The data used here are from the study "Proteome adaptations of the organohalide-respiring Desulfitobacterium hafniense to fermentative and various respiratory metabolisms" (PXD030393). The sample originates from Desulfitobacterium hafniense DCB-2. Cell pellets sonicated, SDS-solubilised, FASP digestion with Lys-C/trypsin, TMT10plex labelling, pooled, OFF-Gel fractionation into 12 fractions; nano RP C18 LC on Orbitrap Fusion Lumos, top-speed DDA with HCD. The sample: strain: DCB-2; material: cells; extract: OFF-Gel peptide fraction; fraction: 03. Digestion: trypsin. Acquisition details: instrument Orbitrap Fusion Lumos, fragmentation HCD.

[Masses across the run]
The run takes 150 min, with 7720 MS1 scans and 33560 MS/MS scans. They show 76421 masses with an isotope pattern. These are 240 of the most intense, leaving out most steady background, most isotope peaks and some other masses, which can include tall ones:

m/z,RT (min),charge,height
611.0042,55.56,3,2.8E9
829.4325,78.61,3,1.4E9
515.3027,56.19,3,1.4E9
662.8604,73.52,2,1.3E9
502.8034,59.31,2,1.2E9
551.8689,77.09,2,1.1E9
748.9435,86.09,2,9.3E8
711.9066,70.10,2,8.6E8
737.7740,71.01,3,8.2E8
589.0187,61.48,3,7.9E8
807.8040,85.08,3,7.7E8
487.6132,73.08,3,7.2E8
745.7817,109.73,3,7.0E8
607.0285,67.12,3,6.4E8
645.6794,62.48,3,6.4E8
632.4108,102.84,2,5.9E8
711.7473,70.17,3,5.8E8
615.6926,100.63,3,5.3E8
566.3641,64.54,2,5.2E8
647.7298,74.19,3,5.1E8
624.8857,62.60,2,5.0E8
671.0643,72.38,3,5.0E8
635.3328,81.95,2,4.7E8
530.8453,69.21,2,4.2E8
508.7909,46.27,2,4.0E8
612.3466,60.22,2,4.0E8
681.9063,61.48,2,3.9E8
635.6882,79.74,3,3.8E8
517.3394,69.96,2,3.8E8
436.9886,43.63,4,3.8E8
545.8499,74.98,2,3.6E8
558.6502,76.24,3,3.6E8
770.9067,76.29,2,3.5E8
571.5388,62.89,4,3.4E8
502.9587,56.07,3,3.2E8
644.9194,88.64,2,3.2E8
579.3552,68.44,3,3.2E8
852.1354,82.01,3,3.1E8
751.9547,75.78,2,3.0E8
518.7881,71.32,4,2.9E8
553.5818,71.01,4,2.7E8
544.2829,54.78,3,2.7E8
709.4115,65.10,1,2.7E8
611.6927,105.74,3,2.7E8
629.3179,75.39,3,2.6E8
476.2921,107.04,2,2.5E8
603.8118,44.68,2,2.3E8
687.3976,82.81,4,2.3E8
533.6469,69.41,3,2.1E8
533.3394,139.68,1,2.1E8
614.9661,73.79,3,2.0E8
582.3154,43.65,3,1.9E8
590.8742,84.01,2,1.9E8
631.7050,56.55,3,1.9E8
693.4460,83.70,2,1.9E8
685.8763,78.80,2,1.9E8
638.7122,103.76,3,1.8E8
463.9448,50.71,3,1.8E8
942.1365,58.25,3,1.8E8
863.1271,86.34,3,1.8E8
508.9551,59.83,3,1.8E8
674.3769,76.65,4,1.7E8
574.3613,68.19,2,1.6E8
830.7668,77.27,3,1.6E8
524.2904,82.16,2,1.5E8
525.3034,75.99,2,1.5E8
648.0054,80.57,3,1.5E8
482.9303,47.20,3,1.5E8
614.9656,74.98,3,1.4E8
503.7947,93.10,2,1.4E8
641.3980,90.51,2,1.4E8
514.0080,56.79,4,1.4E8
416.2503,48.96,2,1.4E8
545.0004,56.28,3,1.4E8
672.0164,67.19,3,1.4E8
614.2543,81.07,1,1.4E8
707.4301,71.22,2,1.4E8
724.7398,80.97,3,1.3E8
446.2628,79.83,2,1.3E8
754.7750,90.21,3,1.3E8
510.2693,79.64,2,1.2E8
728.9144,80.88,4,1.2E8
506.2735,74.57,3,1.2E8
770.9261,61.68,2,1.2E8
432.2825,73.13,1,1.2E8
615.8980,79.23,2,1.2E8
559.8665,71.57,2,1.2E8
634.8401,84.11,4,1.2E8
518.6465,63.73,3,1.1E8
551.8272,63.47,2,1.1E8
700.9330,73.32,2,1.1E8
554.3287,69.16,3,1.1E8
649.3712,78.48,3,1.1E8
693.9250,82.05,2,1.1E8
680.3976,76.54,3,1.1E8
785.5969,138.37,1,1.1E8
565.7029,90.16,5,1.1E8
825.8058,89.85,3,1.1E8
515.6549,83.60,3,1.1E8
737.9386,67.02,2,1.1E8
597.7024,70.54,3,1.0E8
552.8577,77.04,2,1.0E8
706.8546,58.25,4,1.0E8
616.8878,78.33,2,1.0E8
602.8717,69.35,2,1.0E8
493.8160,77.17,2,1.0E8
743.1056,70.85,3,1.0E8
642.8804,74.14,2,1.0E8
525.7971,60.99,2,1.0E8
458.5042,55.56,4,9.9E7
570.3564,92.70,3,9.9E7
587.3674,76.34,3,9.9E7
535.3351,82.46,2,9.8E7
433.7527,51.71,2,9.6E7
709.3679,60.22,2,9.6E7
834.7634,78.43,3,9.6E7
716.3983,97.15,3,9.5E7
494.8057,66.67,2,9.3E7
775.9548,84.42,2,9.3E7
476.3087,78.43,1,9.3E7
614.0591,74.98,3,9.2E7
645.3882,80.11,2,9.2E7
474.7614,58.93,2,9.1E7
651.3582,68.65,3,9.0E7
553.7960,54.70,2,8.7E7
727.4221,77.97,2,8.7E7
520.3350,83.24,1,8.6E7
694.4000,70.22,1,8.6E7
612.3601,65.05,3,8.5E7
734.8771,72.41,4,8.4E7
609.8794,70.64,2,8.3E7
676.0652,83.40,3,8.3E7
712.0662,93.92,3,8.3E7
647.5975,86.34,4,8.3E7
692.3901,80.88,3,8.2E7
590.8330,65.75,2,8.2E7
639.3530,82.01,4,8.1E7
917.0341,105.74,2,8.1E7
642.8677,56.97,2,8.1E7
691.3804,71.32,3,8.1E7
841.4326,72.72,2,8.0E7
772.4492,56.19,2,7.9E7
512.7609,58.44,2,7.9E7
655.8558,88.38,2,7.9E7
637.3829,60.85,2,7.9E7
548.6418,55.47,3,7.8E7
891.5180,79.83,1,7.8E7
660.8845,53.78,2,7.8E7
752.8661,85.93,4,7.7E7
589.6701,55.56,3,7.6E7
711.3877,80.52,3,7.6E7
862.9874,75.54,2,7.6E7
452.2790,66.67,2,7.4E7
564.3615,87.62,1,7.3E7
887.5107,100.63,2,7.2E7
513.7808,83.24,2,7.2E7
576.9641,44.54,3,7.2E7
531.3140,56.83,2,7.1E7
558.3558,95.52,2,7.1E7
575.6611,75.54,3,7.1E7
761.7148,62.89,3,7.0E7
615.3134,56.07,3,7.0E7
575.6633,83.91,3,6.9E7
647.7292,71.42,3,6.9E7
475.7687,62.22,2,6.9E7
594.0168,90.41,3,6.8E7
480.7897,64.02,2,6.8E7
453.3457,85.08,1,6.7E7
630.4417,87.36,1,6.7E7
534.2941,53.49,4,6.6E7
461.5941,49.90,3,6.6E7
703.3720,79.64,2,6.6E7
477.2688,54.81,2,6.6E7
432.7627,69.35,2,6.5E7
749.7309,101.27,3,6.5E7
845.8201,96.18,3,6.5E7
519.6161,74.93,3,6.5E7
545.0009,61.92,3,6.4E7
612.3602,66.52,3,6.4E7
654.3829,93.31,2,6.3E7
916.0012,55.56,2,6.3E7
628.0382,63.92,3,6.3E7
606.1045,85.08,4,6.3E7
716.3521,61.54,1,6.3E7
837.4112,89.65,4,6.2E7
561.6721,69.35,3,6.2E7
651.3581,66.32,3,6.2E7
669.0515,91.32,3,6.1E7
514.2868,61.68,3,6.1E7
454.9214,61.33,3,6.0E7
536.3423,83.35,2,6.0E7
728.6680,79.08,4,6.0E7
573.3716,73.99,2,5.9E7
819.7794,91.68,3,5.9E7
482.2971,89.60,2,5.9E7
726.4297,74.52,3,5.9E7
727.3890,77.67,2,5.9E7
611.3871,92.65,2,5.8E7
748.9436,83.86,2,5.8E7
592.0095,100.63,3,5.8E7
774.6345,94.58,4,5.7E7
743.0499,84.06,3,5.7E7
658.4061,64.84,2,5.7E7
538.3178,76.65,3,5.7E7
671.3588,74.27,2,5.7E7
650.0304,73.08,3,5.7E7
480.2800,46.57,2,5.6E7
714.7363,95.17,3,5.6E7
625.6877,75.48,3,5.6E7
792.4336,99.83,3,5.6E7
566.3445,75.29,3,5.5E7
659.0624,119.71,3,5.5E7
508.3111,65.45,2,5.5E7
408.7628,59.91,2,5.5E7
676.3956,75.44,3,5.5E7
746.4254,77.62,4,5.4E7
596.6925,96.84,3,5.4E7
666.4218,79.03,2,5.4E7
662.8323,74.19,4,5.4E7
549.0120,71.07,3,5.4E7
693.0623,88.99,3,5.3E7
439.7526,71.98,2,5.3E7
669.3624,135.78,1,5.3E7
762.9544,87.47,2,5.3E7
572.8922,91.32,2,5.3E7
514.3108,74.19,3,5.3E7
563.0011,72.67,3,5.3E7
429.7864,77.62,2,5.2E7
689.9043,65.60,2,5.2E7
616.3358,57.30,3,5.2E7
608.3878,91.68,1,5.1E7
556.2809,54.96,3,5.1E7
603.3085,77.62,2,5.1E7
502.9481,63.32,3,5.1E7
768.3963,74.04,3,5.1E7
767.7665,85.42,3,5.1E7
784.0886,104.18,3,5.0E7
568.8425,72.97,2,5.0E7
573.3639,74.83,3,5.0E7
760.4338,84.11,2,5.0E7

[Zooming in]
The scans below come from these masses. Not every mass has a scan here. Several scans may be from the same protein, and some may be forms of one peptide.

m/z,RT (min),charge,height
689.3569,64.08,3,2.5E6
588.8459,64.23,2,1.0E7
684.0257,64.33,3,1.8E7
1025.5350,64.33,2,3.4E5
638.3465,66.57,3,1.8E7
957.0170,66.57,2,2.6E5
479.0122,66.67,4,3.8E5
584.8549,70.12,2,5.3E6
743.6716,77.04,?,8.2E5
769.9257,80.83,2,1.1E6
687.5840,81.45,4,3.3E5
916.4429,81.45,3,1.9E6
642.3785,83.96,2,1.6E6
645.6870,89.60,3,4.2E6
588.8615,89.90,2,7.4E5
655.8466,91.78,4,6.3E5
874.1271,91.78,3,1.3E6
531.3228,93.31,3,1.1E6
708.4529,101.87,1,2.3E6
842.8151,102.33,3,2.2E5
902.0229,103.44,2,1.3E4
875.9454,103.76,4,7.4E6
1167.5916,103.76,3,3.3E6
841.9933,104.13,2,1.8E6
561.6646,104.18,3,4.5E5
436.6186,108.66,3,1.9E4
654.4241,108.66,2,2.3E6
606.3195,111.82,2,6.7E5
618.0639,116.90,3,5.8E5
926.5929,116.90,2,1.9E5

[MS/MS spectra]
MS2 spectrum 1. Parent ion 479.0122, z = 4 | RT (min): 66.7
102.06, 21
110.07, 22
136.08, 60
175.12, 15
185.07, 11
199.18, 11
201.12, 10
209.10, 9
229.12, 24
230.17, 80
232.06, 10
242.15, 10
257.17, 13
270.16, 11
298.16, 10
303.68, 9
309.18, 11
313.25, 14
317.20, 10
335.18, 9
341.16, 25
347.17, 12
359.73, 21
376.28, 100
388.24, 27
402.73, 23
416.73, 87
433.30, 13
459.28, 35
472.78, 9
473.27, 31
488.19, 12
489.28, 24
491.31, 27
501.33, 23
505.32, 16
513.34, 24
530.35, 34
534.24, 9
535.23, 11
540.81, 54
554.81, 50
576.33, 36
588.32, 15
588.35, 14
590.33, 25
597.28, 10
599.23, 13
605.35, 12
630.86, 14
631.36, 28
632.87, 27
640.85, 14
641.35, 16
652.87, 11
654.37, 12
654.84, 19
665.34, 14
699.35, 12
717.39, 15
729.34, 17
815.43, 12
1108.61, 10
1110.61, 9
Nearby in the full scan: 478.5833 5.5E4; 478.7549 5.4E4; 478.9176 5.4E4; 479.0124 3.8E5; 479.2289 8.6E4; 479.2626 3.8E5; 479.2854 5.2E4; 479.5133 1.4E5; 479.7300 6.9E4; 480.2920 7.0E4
Labelled peaks: 102.06 = imm E, 136.08 = imm Y, 230.17 = whole tag, 303.68 = b3++, 376.28 = y1, 416.73 = b5++, 473.27 = b6++, 491.31 = y2, 554.81 = b7++, 588.32 = y3-NH3, 588.35 = b3-H2O, 590.33 = b8++, 605.35 = y3, 654.84 = b9++, 815.43 = b5-NH3, 1108.61 = b7
Best match: [TMT6plex]-YGRPEIYAENDK[TMT6plex] [0.99]
Protein: Putative restriction endonuclease domain-containing protein (Dhaf_0120, B8FZA6)

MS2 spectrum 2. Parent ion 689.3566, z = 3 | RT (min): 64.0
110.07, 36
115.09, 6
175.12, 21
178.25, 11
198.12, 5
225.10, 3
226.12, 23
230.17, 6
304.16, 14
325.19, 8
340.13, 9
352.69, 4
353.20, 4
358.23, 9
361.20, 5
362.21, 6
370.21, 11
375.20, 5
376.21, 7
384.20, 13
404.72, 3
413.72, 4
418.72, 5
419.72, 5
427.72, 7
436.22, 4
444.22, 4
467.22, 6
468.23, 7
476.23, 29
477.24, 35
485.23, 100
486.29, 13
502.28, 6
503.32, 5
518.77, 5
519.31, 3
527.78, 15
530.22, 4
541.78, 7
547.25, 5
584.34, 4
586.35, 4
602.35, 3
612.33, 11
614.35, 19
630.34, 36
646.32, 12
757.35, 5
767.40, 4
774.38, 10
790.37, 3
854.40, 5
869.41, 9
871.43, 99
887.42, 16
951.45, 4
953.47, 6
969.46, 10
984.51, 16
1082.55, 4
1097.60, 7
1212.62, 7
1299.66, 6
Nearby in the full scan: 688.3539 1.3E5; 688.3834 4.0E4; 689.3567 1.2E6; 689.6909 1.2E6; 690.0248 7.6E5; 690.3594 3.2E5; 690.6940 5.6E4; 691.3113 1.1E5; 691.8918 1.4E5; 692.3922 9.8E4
Labelled peaks: 110.07 = imm H, 175.12 = y1, 198.12 = int. PQ-CO, 226.12 = int. PQ, 230.17 = whole tag, 304.16 = y2, 325.19 = int. PQV, 358.23 = b1, 375.20 = b4-H2O++, 384.20 = b4++, 418.72 = b5-H2O++, 427.72 = b5++, 436.22 = y7++, 476.23 = b6-H2O++, 485.23 = b6++, 486.29 = b2, 530.22 = y4-NH3, 541.78 = b7++, 547.25 = y4, 586.35 = a3, 614.35 = b3, 646.32 = y5, 757.35 = y6-NH3, 767.40 = b4, 774.38 = y6, 854.40 = y7-NH3, 871.43 = y7, 951.45 = b6-H2O, 969.46 = b6, 984.51 = y8, 1082.55 = b7, 1097.60 = y9, 1212.62 = y10, 1299.66 = y11
Best match: [TMT6plex]-QQQH[Oxidation]SDILPQVNEER [0.65]
Protein: 4Fe-4S ferredoxin iron-sulfur binding domain protein (Dhaf_4103, B8FTM0), if the peptide is right

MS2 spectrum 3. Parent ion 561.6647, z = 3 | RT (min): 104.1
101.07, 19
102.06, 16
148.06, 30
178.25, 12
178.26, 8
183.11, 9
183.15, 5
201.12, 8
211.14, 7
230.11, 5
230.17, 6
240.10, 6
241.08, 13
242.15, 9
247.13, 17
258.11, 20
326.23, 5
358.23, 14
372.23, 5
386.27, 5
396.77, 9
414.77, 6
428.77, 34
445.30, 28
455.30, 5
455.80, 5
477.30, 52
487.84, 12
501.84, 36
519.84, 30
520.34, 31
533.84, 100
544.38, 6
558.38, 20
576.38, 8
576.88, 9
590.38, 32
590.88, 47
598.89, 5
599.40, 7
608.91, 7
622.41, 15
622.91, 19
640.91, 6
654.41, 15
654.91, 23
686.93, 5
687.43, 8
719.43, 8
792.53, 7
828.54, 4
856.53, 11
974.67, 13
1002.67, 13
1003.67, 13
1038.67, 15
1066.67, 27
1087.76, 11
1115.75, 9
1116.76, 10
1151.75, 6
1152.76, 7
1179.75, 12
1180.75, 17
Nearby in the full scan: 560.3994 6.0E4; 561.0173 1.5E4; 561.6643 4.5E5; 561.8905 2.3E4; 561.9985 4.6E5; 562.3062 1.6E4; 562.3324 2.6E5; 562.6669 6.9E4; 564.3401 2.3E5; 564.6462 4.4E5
Labelled peaks: 101.07 = imm Q, 102.06 = imm E, 148.06 = y1, 230.17 = whole tag, 247.13 = y2, 372.23 = b4++, 386.27 = b1, 428.77 = b5++, 477.30 = b6++, 533.84 = b7++, 590.38 = b8++, 654.41 = b9++, 654.91 = b9++ iso1, 792.53 = b5-CH4SO, 828.54 = a5, 856.53 = b5, 1002.67 = b7-CH4SO, 1003.67 = b7-CH4SO iso1, 1038.67 = a7, 1066.67 = b7, 1115.75 = b8-CH4SO, 1116.76 = b8-CH4SO iso1, 1151.75 = a8, 1152.76 = a8 iso1, 1179.75 = b8, 1180.75 = b8 iso1
Best match: [TMT6plex]-RPM[Oxidation]ILPIIQEVE [0.99]
Protein: Ribonuclease J (rnj, B8FQY7)

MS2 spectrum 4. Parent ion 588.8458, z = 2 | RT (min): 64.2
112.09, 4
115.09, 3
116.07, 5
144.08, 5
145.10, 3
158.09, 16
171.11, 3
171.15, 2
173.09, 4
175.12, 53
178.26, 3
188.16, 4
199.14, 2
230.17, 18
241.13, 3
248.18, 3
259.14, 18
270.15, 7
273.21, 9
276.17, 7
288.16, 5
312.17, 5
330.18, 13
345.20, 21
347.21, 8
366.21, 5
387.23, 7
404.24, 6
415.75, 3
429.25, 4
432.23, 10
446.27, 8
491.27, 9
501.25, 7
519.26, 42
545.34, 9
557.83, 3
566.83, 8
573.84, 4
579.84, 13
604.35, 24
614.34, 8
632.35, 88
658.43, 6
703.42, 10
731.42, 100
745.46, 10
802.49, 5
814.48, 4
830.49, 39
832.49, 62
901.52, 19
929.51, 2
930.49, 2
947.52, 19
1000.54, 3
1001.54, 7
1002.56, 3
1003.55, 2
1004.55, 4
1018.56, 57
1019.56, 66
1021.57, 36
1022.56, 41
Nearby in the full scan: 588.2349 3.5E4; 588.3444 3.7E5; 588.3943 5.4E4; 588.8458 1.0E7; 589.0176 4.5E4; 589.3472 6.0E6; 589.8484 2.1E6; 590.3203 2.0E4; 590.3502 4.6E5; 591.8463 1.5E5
Labelled peaks: 112.09 = imm R-NH3, 145.10 = int. AT-CO, 158.09 = y1-NH3, 171.11 = int. VA, 171.15 = int. VV-CO, 173.09 = int. AT, 175.12 = y1, 199.14 = int. VV, 230.17 = whole tag, 259.14 = y2-NH3, 270.15 = int. SSI-H2O, 276.17 = y2, 288.16 = int. SSI, 330.18 = y3-NH3, 345.20 = b1, 347.21 = y3, 387.23 = int. SSIV, 404.24 = a2, 429.25 = y4-NH3, 432.23 = b2, 446.27 = y4, 491.27 = a3, 501.25 = b3-H2O, 519.26 = b3, 545.34 = y5, 579.84 = prec-H2O++, 604.35 = a4, 614.34 = b4-H2O, 632.35 = b4, 658.43 = y6, 703.42 = a5, 731.42 = b5, 745.46 = y7, 802.49 = a6, 814.48 = y8-H2O, 830.49 = b6, 832.49 = y8, 901.52 = b7, 1002.56 = b8
Best match: [TMT6plex]-DSSIVVATR [0.99]
Protein: Phosphate acyltransferase (plsX, B8FRS7)

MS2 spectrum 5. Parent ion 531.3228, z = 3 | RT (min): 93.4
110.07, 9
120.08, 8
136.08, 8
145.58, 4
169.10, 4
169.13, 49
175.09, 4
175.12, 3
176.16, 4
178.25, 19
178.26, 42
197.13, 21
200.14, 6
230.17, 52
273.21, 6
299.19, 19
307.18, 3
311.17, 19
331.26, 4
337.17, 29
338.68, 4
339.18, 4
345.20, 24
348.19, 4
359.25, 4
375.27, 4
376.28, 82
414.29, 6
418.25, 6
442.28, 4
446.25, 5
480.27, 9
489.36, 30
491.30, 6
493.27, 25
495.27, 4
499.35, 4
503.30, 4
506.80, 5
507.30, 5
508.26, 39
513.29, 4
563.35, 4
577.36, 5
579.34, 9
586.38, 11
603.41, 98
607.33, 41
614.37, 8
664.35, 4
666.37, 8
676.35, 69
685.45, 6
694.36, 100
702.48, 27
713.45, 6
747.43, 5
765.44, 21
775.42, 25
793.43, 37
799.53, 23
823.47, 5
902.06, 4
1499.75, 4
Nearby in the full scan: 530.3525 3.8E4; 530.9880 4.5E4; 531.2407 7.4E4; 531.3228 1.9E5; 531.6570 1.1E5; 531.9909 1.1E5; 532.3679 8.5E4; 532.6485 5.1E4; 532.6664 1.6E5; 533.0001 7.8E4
Labelled peaks: 136.08 = imm Y, 169.13 = int. VP-CO, 197.13 = int. VP, 230.17 = whole tag, 311.17 = int. PVN, 345.20 = b1, 359.25 = y1-NH3, 376.28 = y1, 480.27 = a2, 489.36 = y2, 508.26 = b2, 579.34 = a3, 586.38 = y3-NH3, 603.41 = y3, 607.33 = b3, 666.37 = a4, 676.35 = b4-H2O, 685.45 = y4-NH3, 694.36 = b4, 702.48 = y4, 765.44 = a5, 775.42 = b5-H2O, 793.43 = b5, 799.53 = y5
Best match: [TMT6plex]-DYVSVPVNLK[TMT6plex] [0.99]
Protein: 4Fe-4S ferredoxin iron-sulfur binding domain protein (Dhaf_4103, B8FTM0)

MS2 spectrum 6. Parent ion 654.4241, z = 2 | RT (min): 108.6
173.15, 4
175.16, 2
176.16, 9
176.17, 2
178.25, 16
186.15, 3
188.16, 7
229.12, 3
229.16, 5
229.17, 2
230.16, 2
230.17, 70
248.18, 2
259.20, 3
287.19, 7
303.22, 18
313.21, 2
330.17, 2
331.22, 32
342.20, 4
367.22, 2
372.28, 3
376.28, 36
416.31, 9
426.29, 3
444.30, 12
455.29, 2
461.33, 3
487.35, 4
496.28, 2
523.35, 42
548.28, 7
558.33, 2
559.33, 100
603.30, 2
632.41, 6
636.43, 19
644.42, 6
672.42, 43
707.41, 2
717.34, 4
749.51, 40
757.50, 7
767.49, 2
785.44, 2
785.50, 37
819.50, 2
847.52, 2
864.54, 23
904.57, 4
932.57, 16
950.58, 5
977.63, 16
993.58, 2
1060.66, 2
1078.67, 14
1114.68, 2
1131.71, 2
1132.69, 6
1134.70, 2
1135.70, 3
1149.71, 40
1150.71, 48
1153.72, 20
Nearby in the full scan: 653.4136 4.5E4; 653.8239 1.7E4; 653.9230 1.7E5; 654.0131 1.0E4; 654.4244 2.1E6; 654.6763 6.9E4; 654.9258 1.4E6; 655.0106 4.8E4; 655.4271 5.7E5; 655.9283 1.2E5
Labelled peaks: 229.12 = int. ID, 230.17 = whole tag, 303.22 = a1, 331.22 = b1, 342.20 = int. IDL, 376.28 = y1, 416.31 = a2, 426.29 = b2-H2O, 444.30 = b2, 455.29 = int. IDLL, 523.35 = y2, 559.33 = b3, 636.43 = y3, 644.42 = a4, 672.42 = b4, 749.51 = y4, 757.50 = a5, 767.49 = b5-H2O, 785.50 = b5, 847.52 = y5-NH3, 864.54 = y5, 904.57 = a6, 932.57 = b6, 977.63 = y6
Best match: [TMT6plex]-TIDLLFK[TMT6plex] [0.99]
Protein: Ribonuclease J (rnj, B8FQY7)

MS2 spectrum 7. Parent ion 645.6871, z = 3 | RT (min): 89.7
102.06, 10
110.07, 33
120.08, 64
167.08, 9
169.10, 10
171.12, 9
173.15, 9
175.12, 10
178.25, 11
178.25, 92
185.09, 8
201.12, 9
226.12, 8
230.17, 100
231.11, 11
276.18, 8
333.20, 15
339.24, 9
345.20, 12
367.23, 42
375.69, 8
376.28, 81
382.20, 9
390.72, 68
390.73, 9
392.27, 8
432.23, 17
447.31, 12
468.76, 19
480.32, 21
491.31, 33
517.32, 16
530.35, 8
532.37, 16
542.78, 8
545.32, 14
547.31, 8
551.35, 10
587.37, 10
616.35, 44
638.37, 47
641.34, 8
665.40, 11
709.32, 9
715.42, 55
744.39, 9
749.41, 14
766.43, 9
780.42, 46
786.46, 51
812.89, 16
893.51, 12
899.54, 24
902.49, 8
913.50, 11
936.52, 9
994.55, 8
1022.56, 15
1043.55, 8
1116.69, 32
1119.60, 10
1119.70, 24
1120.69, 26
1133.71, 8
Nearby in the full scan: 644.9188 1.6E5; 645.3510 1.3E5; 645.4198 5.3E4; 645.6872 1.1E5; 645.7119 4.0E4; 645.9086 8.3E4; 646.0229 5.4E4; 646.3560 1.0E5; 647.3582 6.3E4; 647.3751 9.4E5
Labelled peaks: 102.06 = imm E, 110.07 = imm H, 120.08 = imm F, 230.17 = whole tag, 276.18 = b3++, 333.20 = b4++, 339.24 = a1, 367.23 = b1, 376.28 = y1, 382.20 = b5-NH3++, 390.72 = b5++, 480.32 = b2, 491.31 = y2, 551.35 = b3, 638.37 = y3, 665.40 = b4, 749.41 = y4-NH3, 766.43 = y4, 780.42 = b5, 893.51 = b6, 913.50 = y5, 1022.56 = b7
Best match: [TMT6plex]-HIANDLEFQFDK[TMT6plex] [0.99]
Protein: O-antigen polymerase (Dhaf_4478, B8FWI1)

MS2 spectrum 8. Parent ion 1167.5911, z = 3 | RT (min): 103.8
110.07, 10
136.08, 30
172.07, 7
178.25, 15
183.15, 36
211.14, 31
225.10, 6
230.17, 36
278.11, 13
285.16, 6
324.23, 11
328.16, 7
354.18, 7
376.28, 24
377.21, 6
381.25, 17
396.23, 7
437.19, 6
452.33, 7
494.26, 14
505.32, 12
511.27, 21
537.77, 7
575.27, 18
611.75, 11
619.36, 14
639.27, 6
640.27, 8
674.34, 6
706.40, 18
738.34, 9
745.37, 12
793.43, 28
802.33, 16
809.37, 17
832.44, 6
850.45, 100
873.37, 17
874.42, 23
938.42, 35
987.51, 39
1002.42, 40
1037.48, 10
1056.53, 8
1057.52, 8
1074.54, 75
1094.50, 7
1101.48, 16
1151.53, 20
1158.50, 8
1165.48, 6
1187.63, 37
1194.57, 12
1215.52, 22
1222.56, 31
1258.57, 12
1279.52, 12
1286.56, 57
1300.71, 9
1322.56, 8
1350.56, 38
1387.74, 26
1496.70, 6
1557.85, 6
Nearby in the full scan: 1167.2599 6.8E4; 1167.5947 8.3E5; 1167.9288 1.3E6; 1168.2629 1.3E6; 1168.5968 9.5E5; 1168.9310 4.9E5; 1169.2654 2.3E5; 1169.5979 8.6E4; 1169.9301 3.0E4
Labelled peaks: 110.07 = imm H, 136.08 = imm Y, 172.07 = int. NG, 183.15 = int. PL-CO, 211.14 = int. PL, 225.10 = int. SH, 230.17 = whole tag, 278.11 = int. YGG, 285.16 = int. NGI, 324.23 = int. PLL, 328.16 = int. GVNG, 376.28 = y1, 377.21 = b1, 381.25 = int. PLLG, 494.26 = y7++, 505.32 = y2, 537.77 = y8++, 575.27 = b3-CH4SO, 619.36 = y3, 639.27 = b3, 706.40 = y4, 738.34 = b4-CH4SO, 793.43 = y5, 802.33 = b4, 809.37 = b5-CH4SO, 832.44 = y6-H2O, 850.45 = y6, 873.37 = b5, 938.42 = b6-CH4SO, 987.51 = y7, 1002.42 = b6, 1056.53 = y8-H2O, 1057.52 = y8-NH3, 1074.54 = y8, 1101.48 = b7-CH4SO, 1158.50 = b8-CH4SO, 1165.48 = b7, 1187.63 = y9, 1215.52 = b9-CH4SO, 1279.52 = b9, 1286.56 = b10-CH4SO, 1300.71 = y10, 1322.56 = a10, 1350.56 = b10, 1387.74 = y11, 1496.70 = b12-CH4SO, 1557.85 = y13
Best match: [TMT6plex]-M[Oxidation]M[Oxidation]DYAEYGGAPLLGVNGISIISHGSSNEK[TMT6plex] [0.99]
Protein: Phosphate acyltransferase (plsX, B8FRS7)

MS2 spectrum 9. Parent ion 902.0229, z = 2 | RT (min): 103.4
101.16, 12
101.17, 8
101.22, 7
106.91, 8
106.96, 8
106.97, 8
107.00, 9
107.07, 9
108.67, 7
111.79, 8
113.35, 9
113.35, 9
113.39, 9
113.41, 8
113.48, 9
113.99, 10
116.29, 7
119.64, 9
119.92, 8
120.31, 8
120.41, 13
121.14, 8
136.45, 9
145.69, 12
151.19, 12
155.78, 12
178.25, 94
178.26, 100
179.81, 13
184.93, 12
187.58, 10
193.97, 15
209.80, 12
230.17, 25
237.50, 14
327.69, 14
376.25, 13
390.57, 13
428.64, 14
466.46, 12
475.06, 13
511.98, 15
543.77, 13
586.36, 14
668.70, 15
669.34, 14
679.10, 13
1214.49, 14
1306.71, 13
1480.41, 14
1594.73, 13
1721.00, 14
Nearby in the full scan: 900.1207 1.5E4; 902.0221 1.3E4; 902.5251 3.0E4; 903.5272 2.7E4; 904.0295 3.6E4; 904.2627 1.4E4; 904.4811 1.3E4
Labelled peaks: no ion series assigned
Best match: unknown

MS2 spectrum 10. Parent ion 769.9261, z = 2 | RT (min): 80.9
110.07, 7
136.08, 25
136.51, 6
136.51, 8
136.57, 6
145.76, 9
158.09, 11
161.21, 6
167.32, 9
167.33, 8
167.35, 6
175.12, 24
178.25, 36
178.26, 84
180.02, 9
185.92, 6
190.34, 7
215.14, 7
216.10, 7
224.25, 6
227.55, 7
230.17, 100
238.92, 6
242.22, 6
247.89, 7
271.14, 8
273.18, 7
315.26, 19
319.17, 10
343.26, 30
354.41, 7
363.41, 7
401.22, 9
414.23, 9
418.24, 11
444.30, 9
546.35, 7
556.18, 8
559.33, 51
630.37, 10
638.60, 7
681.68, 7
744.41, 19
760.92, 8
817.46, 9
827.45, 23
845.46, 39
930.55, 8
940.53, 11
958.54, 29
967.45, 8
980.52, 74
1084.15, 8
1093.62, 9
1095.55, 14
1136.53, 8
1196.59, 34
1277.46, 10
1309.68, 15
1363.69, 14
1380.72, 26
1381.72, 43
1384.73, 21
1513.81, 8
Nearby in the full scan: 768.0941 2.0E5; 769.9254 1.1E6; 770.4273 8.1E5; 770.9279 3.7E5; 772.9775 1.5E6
Labelled peaks: 136.08 = imm Y, 158.09 = y1-NH3, 175.12 = y1, 215.14 = int. TL, 216.10 = int. NT, 230.17 = whole tag, 315.26 = a1, 319.17 = y3, 343.26 = b1, 401.22 = y4-NH3, 418.24 = y4, 444.30 = b2, 559.33 = b3, 630.37 = b4, 744.41 = b5, 760.92 = prec-H2O++, 817.46 = a6, 827.45 = b6-H2O, 845.46 = b6, 930.55 = a7, 940.53 = b7-H2O, 958.54 = b7, 980.52 = y9, 1095.55 = y10, 1196.59 = y11
Best match: [TMT6plex]-LTDANTLYVGSR [0.99]
Protein: 4Fe-4S ferredoxin iron-sulfur binding domain protein (Dhaf_4103, B8FTM0)

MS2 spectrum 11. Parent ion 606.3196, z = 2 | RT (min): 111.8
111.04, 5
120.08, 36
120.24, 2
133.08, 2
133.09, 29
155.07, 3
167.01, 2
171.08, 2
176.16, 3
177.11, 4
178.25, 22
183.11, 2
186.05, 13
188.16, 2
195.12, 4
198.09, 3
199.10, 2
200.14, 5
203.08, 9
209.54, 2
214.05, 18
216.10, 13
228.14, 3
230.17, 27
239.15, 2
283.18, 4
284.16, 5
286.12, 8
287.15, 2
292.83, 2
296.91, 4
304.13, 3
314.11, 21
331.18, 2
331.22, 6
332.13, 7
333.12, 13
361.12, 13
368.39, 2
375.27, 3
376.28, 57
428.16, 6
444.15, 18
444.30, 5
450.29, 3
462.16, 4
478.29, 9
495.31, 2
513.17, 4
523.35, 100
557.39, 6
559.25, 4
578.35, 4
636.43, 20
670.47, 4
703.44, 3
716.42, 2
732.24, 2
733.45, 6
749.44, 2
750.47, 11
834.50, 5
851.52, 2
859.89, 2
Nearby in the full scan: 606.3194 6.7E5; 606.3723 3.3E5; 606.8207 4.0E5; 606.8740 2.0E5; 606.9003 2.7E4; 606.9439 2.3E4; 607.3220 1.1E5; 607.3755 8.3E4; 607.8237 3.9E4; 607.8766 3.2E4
Labelled peaks: no ion series assigned
Best match: no confident match

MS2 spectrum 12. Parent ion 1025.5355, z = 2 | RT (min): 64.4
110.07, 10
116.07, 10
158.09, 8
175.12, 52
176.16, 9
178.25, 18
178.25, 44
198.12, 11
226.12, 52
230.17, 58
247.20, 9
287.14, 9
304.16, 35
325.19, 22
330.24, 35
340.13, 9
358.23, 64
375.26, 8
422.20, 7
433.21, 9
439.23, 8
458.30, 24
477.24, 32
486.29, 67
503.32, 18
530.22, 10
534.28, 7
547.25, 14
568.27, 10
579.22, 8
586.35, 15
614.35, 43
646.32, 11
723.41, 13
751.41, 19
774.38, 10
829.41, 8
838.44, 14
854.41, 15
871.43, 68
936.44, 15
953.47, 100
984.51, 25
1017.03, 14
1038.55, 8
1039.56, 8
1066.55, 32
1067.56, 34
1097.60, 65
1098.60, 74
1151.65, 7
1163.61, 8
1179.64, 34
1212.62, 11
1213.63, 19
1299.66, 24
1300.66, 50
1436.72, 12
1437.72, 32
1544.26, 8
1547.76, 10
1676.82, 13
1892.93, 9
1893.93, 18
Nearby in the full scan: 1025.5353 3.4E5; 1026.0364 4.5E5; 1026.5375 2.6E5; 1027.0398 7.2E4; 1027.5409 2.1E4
Labelled peaks: 110.07 = imm H, 158.09 = y1-NH3, 175.12 = y1, 198.12 = int. PQ-CO, 226.12 = int. PQ, 230.17 = whole tag, 287.14 = y2-NH3, 304.16 = y2, 325.19 = int. PQV, 330.24 = a1, 340.13 = int. HSD, 358.23 = b1, 433.21 = y3, 439.23 = int. PQVN, 458.30 = a2, 486.29 = b2, 530.22 = y4-NH3, 547.25 = y4, 568.27 = int. PQVNE, 586.35 = a3, 614.35 = b3, 646.32 = y5, 723.41 = a4, 751.41 = b4, 774.38 = y6, 838.44 = b5, 854.41 = y7-NH3, 871.43 = y7, 936.44 = b6-NH3, 953.47 = b6, 984.51 = y8, 1017.03 = prec-NH3++, 1038.55 = a7, 1039.56 = a7 iso1, 1066.55 = b7, 1067.56 = b7 iso1, 1097.60 = y9, 1098.60 = y9 iso1, 1151.65 = a8, 1179.64 = b8, 1212.62 = y10, 1299.66 = y11, 1436.72 = y12, 1547.76 = y13-NH3
Best match: [TMT6plex]-QQQHSDILPQVNEER [0.99]
Protein: 4Fe-4S ferredoxin iron-sulfur binding domain protein (Dhaf_4103, B8FTM0)

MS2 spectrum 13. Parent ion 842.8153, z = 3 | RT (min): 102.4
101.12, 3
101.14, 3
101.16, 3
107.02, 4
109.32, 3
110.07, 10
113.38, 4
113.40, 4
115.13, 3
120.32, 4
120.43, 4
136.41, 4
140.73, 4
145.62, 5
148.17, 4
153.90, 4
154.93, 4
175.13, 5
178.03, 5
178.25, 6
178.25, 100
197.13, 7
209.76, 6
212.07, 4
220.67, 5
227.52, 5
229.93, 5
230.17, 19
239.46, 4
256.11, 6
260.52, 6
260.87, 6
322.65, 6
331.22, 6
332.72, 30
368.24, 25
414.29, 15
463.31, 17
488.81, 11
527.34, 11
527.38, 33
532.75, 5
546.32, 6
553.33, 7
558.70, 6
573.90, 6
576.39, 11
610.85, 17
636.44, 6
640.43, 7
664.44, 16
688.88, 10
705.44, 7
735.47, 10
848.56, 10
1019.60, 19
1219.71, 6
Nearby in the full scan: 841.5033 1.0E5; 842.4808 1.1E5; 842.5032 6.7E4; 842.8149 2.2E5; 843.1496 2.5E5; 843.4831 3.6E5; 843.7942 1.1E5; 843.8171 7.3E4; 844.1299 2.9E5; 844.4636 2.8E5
Labelled peaks: 110.07 = imm H, 230.17 = whole tag, 332.72 = b4++, 368.24 = b5++, 414.29 = b2, 463.31 = y2, 488.81 = b7++, 527.38 = b3, 553.33 = b8++, 576.39 = y3, 610.85 = b9++, 636.44 = a4, 664.44 = b4, 688.88 = b11-H2O++, 705.44 = y4, 735.47 = b5, 848.56 = b6, 1019.60 = y7, 1219.71 = y9
Best match: [TMT6plex]-AIIHALQEDSSISNLELSK[TMT6plex] [0.99]
Protein: Transcriptional regulator, AsnC family (Dhaf_3542, B8FQ99)

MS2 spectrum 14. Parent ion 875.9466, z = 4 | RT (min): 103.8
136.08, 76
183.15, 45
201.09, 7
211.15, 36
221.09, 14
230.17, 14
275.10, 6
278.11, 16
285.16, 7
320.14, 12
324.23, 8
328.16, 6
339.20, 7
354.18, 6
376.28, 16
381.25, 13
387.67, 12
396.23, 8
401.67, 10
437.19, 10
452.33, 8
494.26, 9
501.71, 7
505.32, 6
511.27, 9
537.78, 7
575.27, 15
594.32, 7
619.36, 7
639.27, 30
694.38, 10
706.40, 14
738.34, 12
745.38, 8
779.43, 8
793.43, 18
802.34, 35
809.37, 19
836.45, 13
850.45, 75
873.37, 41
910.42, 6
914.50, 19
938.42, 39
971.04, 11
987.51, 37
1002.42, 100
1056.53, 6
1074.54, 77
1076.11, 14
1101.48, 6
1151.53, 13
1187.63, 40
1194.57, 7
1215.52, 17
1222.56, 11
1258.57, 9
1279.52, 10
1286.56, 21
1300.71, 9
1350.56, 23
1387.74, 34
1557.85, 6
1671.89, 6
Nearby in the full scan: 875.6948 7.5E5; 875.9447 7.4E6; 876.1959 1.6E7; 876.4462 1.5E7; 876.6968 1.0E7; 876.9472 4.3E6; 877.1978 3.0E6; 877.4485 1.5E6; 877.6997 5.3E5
Same neutral mass as scan 8, in a different charge state and at about the same time. Shared peaks include that scan's y7, y7++, y8, y8++, y9, y10, y11 and y13.
Labelled peaks: 136.08 = imm Y, 183.15 = int. PL-CO, 201.09 = int. AE, 211.15 = int. PL, 221.09 = int. YG, 230.17 = whole tag, 278.11 = int. YGG, 285.16 = int. NGI, 324.23 = int. PLL, 328.16 = int. GVNG, 339.20 = int. GAPL, 376.28 = y1, 381.25 = int. PLLG, 494.26 = y7++, 505.32 = y2, 537.78 = y8++, 575.27 = b3-CH4SO, 594.32 = y9++, 619.36 = y3, 639.27 = b3, 694.38 = y11++, 706.40 = y4, 738.34 = b4-CH4SO, 779.43 = y13++, 793.43 = y5, 802.34 = b4, 809.37 = b5-CH4SO, 836.45 = y14++, 850.45 = y6, 873.37 = b5, 914.50 = y16++, 938.42 = b6-CH4SO, 971.04 = y17++, 987.51 = y7, 1002.42 = b6, 1056.53 = y8-H2O, 1074.54 = y8, 1076.11 = y19++, 1101.48 = b7-CH4SO, 1187.63 = y9, 1215.52 = b9-CH4SO, 1279.52 = b9, 1286.56 = b10-CH4SO, 1300.71 = y10, 1350.56 = b10, 1387.74 = y11, 1557.85 = y13, 1671.89 = y14
Best match: [TMT6plex]-M[Oxidation]M[Oxidation]DYAEYGGAPLLGVNGISIISHGSSNEK[TMT6plex] [0.99]
Protein: Phosphate acyltransferase (plsX, B8FRS7)

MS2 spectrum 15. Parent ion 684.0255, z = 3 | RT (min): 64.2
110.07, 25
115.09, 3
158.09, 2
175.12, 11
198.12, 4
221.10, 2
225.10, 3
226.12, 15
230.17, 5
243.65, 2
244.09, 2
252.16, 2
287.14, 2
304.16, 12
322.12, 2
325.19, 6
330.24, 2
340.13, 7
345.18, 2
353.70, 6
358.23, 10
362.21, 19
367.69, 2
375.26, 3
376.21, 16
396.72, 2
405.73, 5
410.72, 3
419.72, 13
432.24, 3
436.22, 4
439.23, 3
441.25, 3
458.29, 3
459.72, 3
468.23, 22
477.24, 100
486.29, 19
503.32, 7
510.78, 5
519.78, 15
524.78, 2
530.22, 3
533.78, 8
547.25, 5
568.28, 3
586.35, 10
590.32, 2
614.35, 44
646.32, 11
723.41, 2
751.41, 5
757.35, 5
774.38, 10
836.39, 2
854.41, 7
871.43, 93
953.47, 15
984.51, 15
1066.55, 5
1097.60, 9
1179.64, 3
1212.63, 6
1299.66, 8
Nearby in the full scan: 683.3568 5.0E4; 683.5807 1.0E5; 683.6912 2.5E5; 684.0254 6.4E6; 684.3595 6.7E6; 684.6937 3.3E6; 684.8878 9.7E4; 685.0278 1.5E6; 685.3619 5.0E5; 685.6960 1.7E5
The same neutral mass as scan 12, in a different charge state and at about the same time. The peaks in common include that scan's y4, y5, y6, y7, y8, y9, y10 and y11.
Labelled peaks: 110.07 = imm H, 158.09 = y1-NH3, 175.12 = y1, 198.12 = int. PQ-CO, 225.10 = int. HS, 226.12 = int. PQ, 230.17 = whole tag, 244.09 = int. NE, 287.14 = y2-NH3, 304.16 = y2, 322.12 = int. HSD-H2O, 325.19 = int. PQV, 330.24 = a1, 340.13 = int. HSD, 358.23 = b1, 367.69 = b4-NH3++, 376.21 = b4++, 410.72 = b5-H2O++, 419.72 = b5++, 436.22 = y7++, 439.23 = int. PQVN, 458.29 = a2, 468.23 = b6-H2O++, 477.24 = b6++, 486.29 = b2, 524.78 = b7-H2O++, 530.22 = y4-NH3, 533.78 = b7++, 547.25 = y4, 568.28 = int. PQVNE, 586.35 = a3, 590.32 = b8++, 614.35 = b3, 646.32 = y5, 723.41 = a4, 751.41 = b4, 757.35 = y6-NH3, 774.38 = y6, 854.41 = y7-NH3, 871.43 = y7, 953.47 = b6, 984.51 = y8, 1066.55 = b7, 1097.60 = y9, 1179.64 = b8, 1212.63 = y10, 1299.66 = y11
Best match: [TMT6plex]-QQQHSDILPQVNEER [0.99]
Protein: 4Fe-4S ferredoxin iron-sulfur binding domain protein (Dhaf_4103, B8FTM0)

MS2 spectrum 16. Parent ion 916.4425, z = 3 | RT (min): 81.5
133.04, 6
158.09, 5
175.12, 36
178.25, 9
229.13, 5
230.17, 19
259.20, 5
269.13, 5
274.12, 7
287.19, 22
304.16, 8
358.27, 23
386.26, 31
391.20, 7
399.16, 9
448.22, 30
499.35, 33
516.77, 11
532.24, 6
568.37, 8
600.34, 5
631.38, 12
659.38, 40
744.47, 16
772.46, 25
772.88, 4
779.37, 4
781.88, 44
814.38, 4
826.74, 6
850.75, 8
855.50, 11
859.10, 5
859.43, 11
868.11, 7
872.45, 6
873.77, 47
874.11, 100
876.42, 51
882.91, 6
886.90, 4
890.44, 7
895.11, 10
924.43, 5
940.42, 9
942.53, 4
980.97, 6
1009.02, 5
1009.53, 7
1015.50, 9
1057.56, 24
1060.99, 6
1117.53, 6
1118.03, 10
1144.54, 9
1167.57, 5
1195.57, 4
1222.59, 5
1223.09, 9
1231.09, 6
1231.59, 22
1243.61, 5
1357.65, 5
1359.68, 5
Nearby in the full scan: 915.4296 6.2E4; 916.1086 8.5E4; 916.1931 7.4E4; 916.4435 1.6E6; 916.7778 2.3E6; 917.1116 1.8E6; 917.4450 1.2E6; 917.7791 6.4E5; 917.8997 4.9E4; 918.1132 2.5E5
Labelled peaks: 133.04 = imm C(cam), 158.09 = y1-NH3, 175.12 = y1, 230.17 = whole tag, 259.20 = a1, 287.19 = b1, 304.16 = y2, 358.27 = a2, 386.26 = b2, 391.20 = y3, 499.35 = b3, 631.38 = a4, 659.38 = b4, 744.47 = a5, 772.46 = b5, 779.37 = y7-CH4SO, 855.50 = b6-CH4SO, 876.42 = y8-CH4SO, 895.11 = prec-CH4SO+++, 940.42 = y8, 942.53 = b7-CH4SO, 1057.56 = b8-CH4SO, 1222.59 = b20++, 1223.09 = b20++ iso1, 1359.68 = b11-CH4SO
Best match: [TMT6plex]-GVLC[Carbamidomethyl]LM[Oxidation]SDSTNVERPGFTM[Oxidation]SER [0.90]
Protein: Ribonuclease J (rnj, B8FQY7)

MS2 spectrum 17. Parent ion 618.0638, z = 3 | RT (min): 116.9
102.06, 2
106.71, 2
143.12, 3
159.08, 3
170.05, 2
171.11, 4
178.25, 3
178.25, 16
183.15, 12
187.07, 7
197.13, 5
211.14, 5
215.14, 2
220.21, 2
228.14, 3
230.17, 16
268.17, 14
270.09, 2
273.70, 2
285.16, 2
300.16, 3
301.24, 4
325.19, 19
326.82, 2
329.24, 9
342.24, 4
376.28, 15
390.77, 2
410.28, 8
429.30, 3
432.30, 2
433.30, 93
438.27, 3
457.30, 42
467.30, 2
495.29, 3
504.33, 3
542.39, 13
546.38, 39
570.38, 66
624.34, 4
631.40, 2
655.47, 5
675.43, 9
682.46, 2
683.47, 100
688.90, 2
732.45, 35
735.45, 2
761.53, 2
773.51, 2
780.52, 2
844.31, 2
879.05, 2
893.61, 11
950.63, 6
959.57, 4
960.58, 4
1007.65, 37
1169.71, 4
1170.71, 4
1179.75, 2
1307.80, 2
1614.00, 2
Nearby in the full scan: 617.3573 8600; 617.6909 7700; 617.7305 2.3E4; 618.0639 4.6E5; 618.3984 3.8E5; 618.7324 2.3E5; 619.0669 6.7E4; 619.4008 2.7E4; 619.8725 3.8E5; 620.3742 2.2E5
Labelled peaks: 102.06 = imm E, 143.12 = int. LG-CO, 159.08 = int. GE-CO, 171.11 = int. LG, 183.15 = int. IP-CO, 187.07 = int. GE, 211.14 = int. IP, 228.14 = int. LGG, 230.17 = whole tag, 268.17 = int. PLG, 273.70 = y3++, 285.16 = int. GGLG, 300.16 = int. LGE, 301.24 = a1, 325.19 = int. PLGG, 329.24 = b1, 376.28 = y1, 429.30 = a2, 433.30 = y2, 438.27 = int. PLGGL, 457.30 = b2, 495.29 = int. PLGGLG, 542.39 = a3, 546.38 = y3, 570.38 = b3, 655.47 = a4, 675.43 = y4, 683.47 = b4, 732.45 = y5, 780.52 = b5, 893.61 = b6, 950.63 = b7, 959.57 = y8, 960.58 = y8 iso1, 1007.65 = b8, 1169.71 = y10, 1170.71 = y10 iso1
Best match: [TMT6plex]-VQIIPLGGLGEIGK[TMT6plex] [0.99]
Protein: Ribonuclease J (rnj, B8FQY7)

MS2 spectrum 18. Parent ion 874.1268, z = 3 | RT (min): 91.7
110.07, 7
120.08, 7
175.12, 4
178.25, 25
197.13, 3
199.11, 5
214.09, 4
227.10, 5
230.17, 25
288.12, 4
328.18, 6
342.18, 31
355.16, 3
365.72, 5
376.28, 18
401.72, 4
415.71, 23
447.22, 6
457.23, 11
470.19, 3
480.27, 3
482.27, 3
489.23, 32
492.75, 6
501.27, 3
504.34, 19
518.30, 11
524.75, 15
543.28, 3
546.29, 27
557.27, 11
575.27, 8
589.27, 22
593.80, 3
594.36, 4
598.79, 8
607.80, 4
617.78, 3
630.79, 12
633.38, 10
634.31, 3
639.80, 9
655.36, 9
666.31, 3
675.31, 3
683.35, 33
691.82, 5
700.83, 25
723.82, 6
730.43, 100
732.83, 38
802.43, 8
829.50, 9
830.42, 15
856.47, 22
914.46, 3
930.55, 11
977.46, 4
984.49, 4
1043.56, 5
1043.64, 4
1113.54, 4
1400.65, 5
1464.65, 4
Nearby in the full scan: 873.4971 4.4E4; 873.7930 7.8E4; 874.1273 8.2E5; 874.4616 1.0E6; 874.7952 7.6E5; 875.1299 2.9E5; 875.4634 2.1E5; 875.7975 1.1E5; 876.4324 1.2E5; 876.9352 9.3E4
Labelled peaks: 110.07 = imm H, 120.08 = imm F, 197.13 = int. VP, 199.11 = int. PE-CO, 227.10 = int. PE, 230.17 = whole tag, 288.12 = int. TAD, 342.18 = b4++, 355.16 = int. PEQ, 365.72 = y4++, 376.28 = y1, 415.71 = b5++, 447.22 = b2, 489.23 = b6++, 504.34 = y2, 518.30 = a3, 524.75 = b7++, 546.29 = b3, 589.27 = b8++, 630.79 = b9-H2O++, 633.38 = y3, 639.80 = b9++, 655.36 = a4, 666.31 = b10-H2O++, 675.31 = b10++, 683.35 = b4, 723.82 = b11-H2O++, 730.43 = y4, 732.83 = b11++, 802.43 = a5, 829.50 = y5, 830.42 = b5, 930.55 = y6, 977.46 = b6, 984.49 = b7-CH4SO, 1043.64 = y7, 1113.54 = b8-CH4SO, 1400.65 = b11-CH4SO, 1464.65 = b11
Best match: [TMT6plex]-C[Carbamidomethyl]GVHFM[Oxidation]AETADILTVPEQK[TMT6plex] [0.99]
Protein: Quinolinate synthase (nadA, B8FY93)

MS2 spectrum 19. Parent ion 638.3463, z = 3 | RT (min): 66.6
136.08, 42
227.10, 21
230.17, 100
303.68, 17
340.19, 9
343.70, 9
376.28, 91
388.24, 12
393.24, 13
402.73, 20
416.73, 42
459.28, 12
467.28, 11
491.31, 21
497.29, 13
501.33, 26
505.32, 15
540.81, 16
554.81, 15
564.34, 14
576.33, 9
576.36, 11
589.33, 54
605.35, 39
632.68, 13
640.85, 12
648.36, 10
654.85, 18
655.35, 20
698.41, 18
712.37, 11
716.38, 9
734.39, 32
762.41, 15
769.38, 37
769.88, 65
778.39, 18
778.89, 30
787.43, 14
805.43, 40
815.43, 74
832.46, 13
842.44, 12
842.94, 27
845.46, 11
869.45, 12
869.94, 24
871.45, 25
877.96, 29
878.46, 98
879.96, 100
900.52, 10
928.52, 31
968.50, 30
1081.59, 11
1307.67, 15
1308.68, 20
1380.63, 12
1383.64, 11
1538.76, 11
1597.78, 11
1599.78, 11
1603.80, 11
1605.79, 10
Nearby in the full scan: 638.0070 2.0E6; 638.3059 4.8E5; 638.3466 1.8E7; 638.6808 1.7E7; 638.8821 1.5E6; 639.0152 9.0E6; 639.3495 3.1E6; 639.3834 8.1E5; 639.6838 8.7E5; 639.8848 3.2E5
The same neutral mass as scan 1, in a different charge state and at about the same time. Recurring here: scan 1's b3++, b5++, b7++, b9++, y1, y2 and y3.
Labelled peaks: 136.08 = imm Y, 227.10 = int. PE, 230.17 = whole tag, 303.68 = b3++, 340.19 = int. PEI, 343.70 = b4-NH3++, 376.28 = y1, 393.24 = b1, 416.73 = b5++, 491.31 = y2, 554.81 = b7++, 589.33 = b3-NH3, 605.35 = y3, 632.68 = prec-NH3+++, 654.85 = b9++, 655.35 = b9++ iso1, 716.38 = y4-H2O, 734.39 = y4, 769.38 = b11++, 769.88 = b11++ iso1, 805.43 = y5, 815.43 = b5-NH3, 832.46 = b5, 928.52 = b6-NH3, 968.50 = y6, 1081.59 = y7, 1307.67 = y9, 1308.68 = b9
Best match: [TMT6plex]-YGRPEIYAENDK[TMT6plex] [0.99]
Protein: Putative restriction endonuclease domain-containing protein (Dhaf_0120, B8FZA6)

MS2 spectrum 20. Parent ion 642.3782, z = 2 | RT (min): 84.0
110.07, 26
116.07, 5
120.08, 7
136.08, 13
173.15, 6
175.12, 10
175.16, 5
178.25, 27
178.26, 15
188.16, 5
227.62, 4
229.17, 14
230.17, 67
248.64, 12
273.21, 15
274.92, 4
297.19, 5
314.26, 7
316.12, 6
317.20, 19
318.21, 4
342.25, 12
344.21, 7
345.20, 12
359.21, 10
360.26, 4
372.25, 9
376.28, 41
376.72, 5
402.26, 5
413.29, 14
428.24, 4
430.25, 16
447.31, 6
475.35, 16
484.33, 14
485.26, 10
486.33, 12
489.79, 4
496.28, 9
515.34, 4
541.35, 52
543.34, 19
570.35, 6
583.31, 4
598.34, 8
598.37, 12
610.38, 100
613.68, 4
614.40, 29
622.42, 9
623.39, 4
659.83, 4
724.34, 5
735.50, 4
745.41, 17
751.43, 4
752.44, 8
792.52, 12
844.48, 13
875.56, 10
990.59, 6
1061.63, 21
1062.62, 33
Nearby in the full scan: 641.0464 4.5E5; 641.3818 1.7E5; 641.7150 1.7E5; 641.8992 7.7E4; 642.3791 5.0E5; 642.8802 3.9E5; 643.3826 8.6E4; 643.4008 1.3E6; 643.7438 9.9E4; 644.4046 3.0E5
Labelled peaks: 120.08 = imm F, 230.17 = whole tag, 317.20 = a1, 345.20 = b1, 376.28 = y1, 428.24 = b2-CH4SO, 475.35 = y2, 485.26 = b3-CH4SO, 598.34 = b4-CH4SO, 610.38 = prec-CH4SO++, 622.42 = y3, 735.50 = y4, 745.41 = b5-CH4SO, 792.52 = y5, 844.48 = b6-CH4SO, 875.56 = y6-CH4SO
Best match: [TMT6plex]-DM[Oxidation]GLFVK[TMT6plex] [0.90]
Protein: Radical SAM domain protein (Dhaf_4172, B8FTT8)

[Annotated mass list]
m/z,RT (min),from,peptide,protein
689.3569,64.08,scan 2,[TMT6plex]-QQQH[Oxidation]SDILPQVNEER (uncertain),"4Fe-4S ferredoxin iron-sulfur binding domain protein (B8FTM0), if the peptide is right"
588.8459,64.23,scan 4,[TMT6plex]-DSSIVVATR,plsX
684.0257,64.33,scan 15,[TMT6plex]-QQQHSDILPQVNEER,4Fe-4S ferredoxin iron-sulfur binding domain protein (B8FTM0)
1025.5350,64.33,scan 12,[TMT6plex]-QQQHSDILPQVNEER,4Fe-4S ferredoxin iron-sulfur binding domain protein (B8FTM0)
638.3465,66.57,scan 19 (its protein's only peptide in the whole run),[TMT6plex]-YGRPEIYAENDK[TMT6plex],Putative restriction endonuclease domain-containing protein (B8FZA6) (rests on one peptide)
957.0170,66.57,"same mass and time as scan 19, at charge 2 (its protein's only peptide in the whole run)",[TMT6plex]-YGRPEIYAENDK[TMT6plex],Putative restriction endonuclease domain-containing protein (B8FZA6) (rests on one peptide)
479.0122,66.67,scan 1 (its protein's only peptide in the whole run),[TMT6plex]-YGRPEIYAENDK[TMT6plex],Putative restriction endonuclease domain-containing protein (B8FZA6) (rests on one peptide)
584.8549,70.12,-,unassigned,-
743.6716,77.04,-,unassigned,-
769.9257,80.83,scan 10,[TMT6plex]-LTDANTLYVGSR,4Fe-4S ferredoxin iron-sulfur binding domain protein (B8FTM0)
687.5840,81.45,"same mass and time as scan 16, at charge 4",[TMT6plex]-GVLC[Carbamidomethyl]LM[Oxidation]SDSTNVERPGFTM[Oxidation]SER,rnj
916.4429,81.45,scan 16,[TMT6plex]-GVLC[Carbamidomethyl]LM[Oxidation]SDSTNVERPGFTM[Oxidation]SER,rnj
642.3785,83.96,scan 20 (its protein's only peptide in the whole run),[TMT6plex]-DM[Oxidation]GLFVK[TMT6plex],Radical SAM domain protein (B8FTT8) (rests on one peptide)
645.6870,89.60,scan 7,[TMT6plex]-HIANDLEFQFDK[TMT6plex],O-antigen polymerase (B8FWI1)
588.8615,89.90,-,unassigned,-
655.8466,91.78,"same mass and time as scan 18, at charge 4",[TMT6plex]-C[Carbamidomethyl]GVHFM[Oxidation]AETADILTVPEQK[TMT6plex],nadA
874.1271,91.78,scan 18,[TMT6plex]-C[Carbamidomethyl]GVHFM[Oxidation]AETADILTVPEQK[TMT6plex],nadA
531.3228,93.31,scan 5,[TMT6plex]-DYVSVPVNLK[TMT6plex],4Fe-4S ferredoxin iron-sulfur binding domain protein (B8FTM0)
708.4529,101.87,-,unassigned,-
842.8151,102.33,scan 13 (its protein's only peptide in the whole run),[TMT6plex]-AIIHALQEDSSISNLELSK[TMT6plex],"Transcriptional regulator, AsnC family (B8FQ99) (rests on one peptide)"
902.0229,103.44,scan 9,unassigned,-
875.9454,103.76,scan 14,[TMT6plex]-M[Oxidation]M[Oxidation]DYAEYGGAPLLGVNGISIISHGSSNEK[TMT6plex],plsX
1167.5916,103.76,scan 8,[TMT6plex]-M[Oxidation]M[Oxidation]DYAEYGGAPLLGVNGISIISHGSSNEK[TMT6plex],plsX
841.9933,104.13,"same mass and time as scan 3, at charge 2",[TMT6plex]-RPM[Oxidation]ILPIIQEVE,rnj
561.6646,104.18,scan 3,[TMT6plex]-RPM[Oxidation]ILPIIQEVE,rnj
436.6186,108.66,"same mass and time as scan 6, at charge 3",[TMT6plex]-TIDLLFK[TMT6plex],rnj
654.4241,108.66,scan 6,[TMT6plex]-TIDLLFK[TMT6plex],rnj
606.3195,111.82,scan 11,unassigned,-
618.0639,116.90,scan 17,[TMT6plex]-VQIIPLGGLGEIGK[TMT6plex],rnj
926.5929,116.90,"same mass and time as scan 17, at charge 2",[TMT6plex]-VQIIPLGGLGEIGK[TMT6plex],rnj

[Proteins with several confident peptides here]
- Scans 3, 6, 16 and 17: 4 peptides of Ribonuclease J (rnj, B8FQY7). These scans cover residues 7-20, 186-207, 342-348 and 543-554 of its 554 residues.
- Scans 4, 8 and 14: 2 peptides of Phosphate acyltransferase (plsX, B8FRS7). These scans cover residues 78-86 and 273-301 of its 334 residues.
- Scans 5, 10, 12 and 15: 3 peptides of 4Fe-4S ferredoxin iron-sulfur binding domain protein (Dhaf_4103, B8FTM0). These scans cover residues 77-88, 122-131 and 180-194 of its 367 residues. Scan 2 may belong here too.